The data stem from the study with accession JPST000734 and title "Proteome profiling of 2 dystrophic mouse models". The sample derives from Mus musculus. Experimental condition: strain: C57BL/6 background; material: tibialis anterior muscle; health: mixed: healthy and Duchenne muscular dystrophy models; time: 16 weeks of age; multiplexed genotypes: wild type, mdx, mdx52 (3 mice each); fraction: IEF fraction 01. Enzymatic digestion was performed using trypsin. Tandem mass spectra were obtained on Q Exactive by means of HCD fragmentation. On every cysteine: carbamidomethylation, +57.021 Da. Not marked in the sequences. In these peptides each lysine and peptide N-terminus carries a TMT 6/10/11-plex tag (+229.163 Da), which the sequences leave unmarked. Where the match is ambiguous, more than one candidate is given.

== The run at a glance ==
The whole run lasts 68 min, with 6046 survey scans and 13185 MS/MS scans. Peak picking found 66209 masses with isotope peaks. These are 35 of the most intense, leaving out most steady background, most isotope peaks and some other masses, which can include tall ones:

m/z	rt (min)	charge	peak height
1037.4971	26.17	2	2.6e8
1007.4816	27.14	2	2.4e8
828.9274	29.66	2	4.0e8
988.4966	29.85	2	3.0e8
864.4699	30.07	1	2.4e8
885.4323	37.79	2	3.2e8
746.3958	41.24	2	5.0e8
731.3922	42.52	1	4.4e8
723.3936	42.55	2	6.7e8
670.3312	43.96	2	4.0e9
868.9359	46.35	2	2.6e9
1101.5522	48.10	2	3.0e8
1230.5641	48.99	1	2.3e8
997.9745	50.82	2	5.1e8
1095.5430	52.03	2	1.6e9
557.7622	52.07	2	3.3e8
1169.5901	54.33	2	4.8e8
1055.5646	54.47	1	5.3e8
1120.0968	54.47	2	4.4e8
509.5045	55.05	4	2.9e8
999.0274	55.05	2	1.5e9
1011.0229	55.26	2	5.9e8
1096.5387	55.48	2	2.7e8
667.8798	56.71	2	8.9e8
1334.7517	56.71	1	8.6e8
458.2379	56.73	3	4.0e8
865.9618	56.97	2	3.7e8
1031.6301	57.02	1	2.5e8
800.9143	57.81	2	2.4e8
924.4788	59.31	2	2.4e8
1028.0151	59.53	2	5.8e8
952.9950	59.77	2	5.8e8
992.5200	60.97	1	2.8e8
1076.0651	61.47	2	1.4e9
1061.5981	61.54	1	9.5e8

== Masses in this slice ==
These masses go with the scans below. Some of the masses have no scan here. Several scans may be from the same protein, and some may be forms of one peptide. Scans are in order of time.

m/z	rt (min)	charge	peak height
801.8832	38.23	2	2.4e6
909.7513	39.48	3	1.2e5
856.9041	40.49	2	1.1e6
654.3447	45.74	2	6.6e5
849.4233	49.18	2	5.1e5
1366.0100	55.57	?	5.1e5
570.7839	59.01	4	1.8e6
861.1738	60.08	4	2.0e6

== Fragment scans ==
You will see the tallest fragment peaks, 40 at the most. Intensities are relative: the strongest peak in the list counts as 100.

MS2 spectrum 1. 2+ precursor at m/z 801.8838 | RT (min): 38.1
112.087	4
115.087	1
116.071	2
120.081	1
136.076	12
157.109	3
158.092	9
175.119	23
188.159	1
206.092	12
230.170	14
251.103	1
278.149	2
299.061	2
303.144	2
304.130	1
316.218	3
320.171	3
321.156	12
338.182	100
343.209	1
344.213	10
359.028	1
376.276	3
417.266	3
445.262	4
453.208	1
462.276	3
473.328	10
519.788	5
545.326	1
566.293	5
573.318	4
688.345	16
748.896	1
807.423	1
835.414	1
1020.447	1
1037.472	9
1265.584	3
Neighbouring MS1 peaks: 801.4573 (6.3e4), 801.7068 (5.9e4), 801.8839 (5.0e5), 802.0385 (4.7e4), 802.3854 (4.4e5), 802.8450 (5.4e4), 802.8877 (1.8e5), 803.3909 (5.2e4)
Marked peaks:
175.119,y1 +R
338.182,y2 +Y
453.208,y3 +N[+0.9840]
566.293,y4 +I
344.213,b1 +N
445.262,b2 +T
573.318,b3 +Q
688.345,b4 +D
835.414,b5 +F
1037.472,b7 +SD
1265.584,b9 +IN[+0.9840]
157.109,y1-H2O
158.092,y1-NH3
320.171,y2-H2O
321.156,y2-NH3
1020.447,b7-NH3
316.218,a1
417.266,a2
545.326,a3
807.423,a5
112.087,Imm-R-NH3
120.081,Imm-F
136.076,Imm-Y
230.170,tag ion
Top hit: NTQDFSDIN[+0.9840]YR, 99%

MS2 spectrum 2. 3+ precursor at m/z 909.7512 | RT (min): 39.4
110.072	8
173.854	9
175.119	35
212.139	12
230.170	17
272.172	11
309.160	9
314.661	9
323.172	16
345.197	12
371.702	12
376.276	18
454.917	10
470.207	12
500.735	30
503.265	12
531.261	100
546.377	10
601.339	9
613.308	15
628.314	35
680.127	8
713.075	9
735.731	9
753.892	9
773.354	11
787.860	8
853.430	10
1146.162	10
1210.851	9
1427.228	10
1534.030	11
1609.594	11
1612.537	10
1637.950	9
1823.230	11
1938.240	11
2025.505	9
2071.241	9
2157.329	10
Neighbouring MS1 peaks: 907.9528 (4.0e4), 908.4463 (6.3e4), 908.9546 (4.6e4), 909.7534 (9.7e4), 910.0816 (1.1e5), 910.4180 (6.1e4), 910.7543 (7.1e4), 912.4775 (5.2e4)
Marked peaks:
175.119,y1 +R
613.308,y5
345.197,b1 +D
531.261,b3 +GE
628.314,b4 +P
853.430,b6 +PQ
503.265,a3
323.172,int PPQ
470.207,int PPQM[+15.9949]
110.072,Imm-H
230.170,tag ion
Top hit: DGEPPQM[+15.9949]LLEDSNNVDDSVHDR, 90%

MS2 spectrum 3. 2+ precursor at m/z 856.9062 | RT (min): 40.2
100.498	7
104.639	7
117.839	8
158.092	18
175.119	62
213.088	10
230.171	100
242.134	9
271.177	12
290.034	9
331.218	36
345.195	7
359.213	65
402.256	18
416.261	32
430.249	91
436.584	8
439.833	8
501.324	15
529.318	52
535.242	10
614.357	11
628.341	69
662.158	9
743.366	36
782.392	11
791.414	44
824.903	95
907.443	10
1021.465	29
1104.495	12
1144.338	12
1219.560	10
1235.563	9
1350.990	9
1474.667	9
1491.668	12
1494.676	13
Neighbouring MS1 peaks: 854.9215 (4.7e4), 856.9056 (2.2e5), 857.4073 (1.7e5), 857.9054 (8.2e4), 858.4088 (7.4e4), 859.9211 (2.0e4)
Marked peaks:
175.119,y1 +R
416.261,y3 +QL
359.213,b1 +E
430.249,b2 +A
529.318,b3 +V
791.414,b5 +FD
1021.465,b7 +DD
158.092,y1-NH3
271.177,y2-NH3
628.341,y5-CH4SO
743.366,y6-CH4SO
1219.560,y10-CH4SO
331.218,a1
402.256,a2
501.324,a3
824.903,parent-CH4SO(2+)
230.171,tag ion
Top hit: EAVFDDDM[+15.9949]EQLR, 99%

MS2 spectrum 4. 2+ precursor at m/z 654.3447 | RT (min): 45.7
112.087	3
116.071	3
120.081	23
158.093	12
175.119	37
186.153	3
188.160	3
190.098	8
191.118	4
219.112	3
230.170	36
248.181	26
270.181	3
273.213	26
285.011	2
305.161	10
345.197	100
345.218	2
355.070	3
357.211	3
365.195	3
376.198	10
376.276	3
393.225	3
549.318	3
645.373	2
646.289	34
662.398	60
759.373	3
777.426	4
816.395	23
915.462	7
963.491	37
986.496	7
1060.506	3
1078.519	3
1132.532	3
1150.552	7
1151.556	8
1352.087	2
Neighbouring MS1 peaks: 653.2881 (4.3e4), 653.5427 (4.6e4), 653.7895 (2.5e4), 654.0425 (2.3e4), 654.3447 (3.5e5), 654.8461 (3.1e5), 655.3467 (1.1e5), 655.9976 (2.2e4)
Marked peaks:
175.119,y1 +R
393.225,y3 +AF
549.318,y5 +GV
662.398,y6 +L
777.426,y7 +D
963.491,y9 +GE
345.197,b1 +N[+0.9840]
646.289,b4 +GED
759.373,b5 +L
816.395,b6 +G
915.462,b7 +V
986.496,b8 +A
158.093,y1-NH3
305.161,y2-NH3
376.198,y3-NH3
645.373,y6-NH3
191.118,int AF-CO
219.112,int AF
270.181,int LGV
112.087,Imm-R-NH3
120.081,Imm-F
230.170,tag ion
Top hit: N[+0.9840]GEDLGVAFR, 99%

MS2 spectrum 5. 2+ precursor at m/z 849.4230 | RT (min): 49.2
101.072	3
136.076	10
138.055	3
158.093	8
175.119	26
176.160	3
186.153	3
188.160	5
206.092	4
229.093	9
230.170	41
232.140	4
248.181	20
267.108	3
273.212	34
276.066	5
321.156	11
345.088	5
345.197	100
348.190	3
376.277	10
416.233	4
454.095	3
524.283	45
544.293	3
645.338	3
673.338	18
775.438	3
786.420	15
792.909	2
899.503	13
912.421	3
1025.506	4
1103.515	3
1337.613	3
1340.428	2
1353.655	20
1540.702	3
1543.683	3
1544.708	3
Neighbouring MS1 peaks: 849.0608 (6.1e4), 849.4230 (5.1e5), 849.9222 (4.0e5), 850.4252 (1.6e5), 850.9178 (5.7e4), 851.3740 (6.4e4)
Marked peaks:
175.119,y1 +R
524.283,y4 +SVY
912.421,y7 +LCD
1025.506,y8 +I
1353.655,y11 +AQE
345.197,b1 +N[+0.9840]
416.233,b2 +A
544.293,b3 +Q
673.338,b4 +E
786.420,b5 +I
899.503,b6 +L
158.093,y1-NH3
321.156,y2-NH3
645.338,a4
276.066,int CD
101.072,Imm-Q
136.076,Imm-Y
230.170,tag ion
Top hit: N[+0.9840]AQEILCDSVYR, 99%

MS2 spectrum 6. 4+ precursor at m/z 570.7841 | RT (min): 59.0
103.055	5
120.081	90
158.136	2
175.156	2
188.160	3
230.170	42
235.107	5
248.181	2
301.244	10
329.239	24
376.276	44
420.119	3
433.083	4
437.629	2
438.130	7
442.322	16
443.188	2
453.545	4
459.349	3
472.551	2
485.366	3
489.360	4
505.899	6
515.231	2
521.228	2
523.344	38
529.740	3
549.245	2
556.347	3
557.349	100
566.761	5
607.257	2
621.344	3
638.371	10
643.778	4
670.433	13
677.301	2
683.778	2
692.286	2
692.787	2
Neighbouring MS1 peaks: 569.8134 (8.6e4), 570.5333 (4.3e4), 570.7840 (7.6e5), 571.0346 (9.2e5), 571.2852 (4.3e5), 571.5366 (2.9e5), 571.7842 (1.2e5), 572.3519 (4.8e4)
Marked peaks:
376.276,y1 +K
523.344,y2 +F
638.371,y3 +D
566.761,y8(2+)
329.239,b1 +V
442.322,b2 +I
557.349,b3 +D
670.433,b4 +I
621.344,y3-NH3
529.740,y7-NH3(2+)
301.244,a1
438.130,int NGE[+37.9469]V
120.081,Imm-F
230.170,tag ion
Top hit: VIDIFDTDGNGEVDFK + a calcium ion in place of two protons (+37.947 Da) (site open), 90%

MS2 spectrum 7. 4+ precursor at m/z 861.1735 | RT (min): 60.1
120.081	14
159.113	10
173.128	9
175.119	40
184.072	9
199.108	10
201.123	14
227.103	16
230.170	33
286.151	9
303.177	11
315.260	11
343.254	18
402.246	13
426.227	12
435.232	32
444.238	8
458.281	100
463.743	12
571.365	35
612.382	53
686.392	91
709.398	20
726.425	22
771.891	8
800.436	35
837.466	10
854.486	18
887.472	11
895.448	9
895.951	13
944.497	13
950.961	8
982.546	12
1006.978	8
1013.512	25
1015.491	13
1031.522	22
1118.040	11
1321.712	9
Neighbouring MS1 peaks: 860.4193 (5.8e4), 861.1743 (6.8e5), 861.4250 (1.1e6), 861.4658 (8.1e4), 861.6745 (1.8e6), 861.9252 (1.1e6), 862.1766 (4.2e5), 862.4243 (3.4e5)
Marked peaks:
175.119,y1 +R
303.177,y2 +Q
402.246,y3 +V
612.382,y5 +PL
726.425,y6 +N
854.486,y7 +Q
982.546,y8 +Q
343.254,b1 +L
458.281,b2 +D
571.365,b3 +L
686.392,b4 +D
800.436,b5 +N
887.472,b6 +S
944.497,b7 +G
1031.522,b8 +S
286.151,y2-NH3
709.398,y6-NH3
837.466,y7-NH3
1013.512,b8-H2O
315.260,a1
173.128,int SL-CO
201.123,int SL
120.081,Imm-F
230.170,tag ion
Top hit: LDLDNSGSLSVEEFM[+15.9949]SLPELQQNPLVQR + a calcium ion in place of two protons (+37.947 Da) (site open), 75%; LDLDNSGSLSVEEFMSLP[+15.9949]ELQQNPLVQR with a calcium ion in place of two protons (+37.947 Da); the site is not settled, 15%
Positional isomers that this scan does not fully resolve.

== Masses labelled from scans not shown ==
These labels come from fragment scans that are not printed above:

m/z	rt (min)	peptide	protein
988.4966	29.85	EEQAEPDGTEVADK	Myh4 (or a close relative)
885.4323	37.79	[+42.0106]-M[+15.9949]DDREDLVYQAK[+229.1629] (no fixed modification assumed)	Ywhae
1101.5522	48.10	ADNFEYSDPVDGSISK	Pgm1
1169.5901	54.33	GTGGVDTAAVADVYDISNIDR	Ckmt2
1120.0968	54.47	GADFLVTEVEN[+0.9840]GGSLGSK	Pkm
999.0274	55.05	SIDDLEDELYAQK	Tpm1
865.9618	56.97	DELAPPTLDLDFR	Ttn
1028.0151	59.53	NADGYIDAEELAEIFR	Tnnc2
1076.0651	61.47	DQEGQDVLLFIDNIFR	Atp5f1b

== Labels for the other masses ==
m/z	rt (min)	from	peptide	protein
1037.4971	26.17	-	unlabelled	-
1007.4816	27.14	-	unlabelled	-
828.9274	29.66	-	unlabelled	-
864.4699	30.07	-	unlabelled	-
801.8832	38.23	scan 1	NTQDFSDIN[+0.9840]YR	Neb
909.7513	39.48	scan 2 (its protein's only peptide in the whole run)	DGEPPQM[+15.9949]LLEDSNNVDDSVHDR	Usp47 (rests on one peptide)
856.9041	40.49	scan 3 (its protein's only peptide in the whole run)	EAVFDDDM[+15.9949]EQLR	Clasp1 (rests on one peptide)
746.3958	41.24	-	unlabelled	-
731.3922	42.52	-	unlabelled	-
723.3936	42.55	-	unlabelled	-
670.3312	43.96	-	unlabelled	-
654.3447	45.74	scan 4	N[+0.9840]GEDLGVAFR	Hnrnpul2
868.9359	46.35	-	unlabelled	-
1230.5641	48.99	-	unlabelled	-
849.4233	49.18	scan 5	N[+0.9840]AQEILCDSVYR	Neb
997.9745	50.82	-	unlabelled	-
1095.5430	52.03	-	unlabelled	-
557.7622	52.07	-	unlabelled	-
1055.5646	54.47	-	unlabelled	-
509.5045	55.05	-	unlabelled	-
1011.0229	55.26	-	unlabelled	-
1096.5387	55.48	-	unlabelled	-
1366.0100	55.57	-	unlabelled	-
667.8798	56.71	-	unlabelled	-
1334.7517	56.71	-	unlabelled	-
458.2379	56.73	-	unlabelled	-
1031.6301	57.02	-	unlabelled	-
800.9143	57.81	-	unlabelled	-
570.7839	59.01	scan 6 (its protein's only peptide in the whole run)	VIDIFDTDGNGEVDFK plus a calcium ion in place of two protons (+37.947 Da), site not determined	Ppp3r1 (rests on one peptide)
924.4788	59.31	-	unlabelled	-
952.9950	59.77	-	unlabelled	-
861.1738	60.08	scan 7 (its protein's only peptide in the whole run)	LDLDNSGSLSVEEFM[+15.9949]SLPELQQNPLVQR, carrying a calcium ion in place of two protons (+37.947 Da) at an undetermined site (site uncertain)	Ppp3r1 (rests on one peptide)
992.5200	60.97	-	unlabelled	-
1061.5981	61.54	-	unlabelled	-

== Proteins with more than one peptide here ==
- Scans 1 and 5: 2 peptides of Nebulin (Neb, A0A571BF58). These scans cover residues 4619-4630 and 7316-7326 of its 7523 residues.
- Scans 6 and 7: 2 peptides of Calcineurin subunit B type 1 (Ppp3r1, Q63810). These scans cover residues 30-73 of its 170 residues.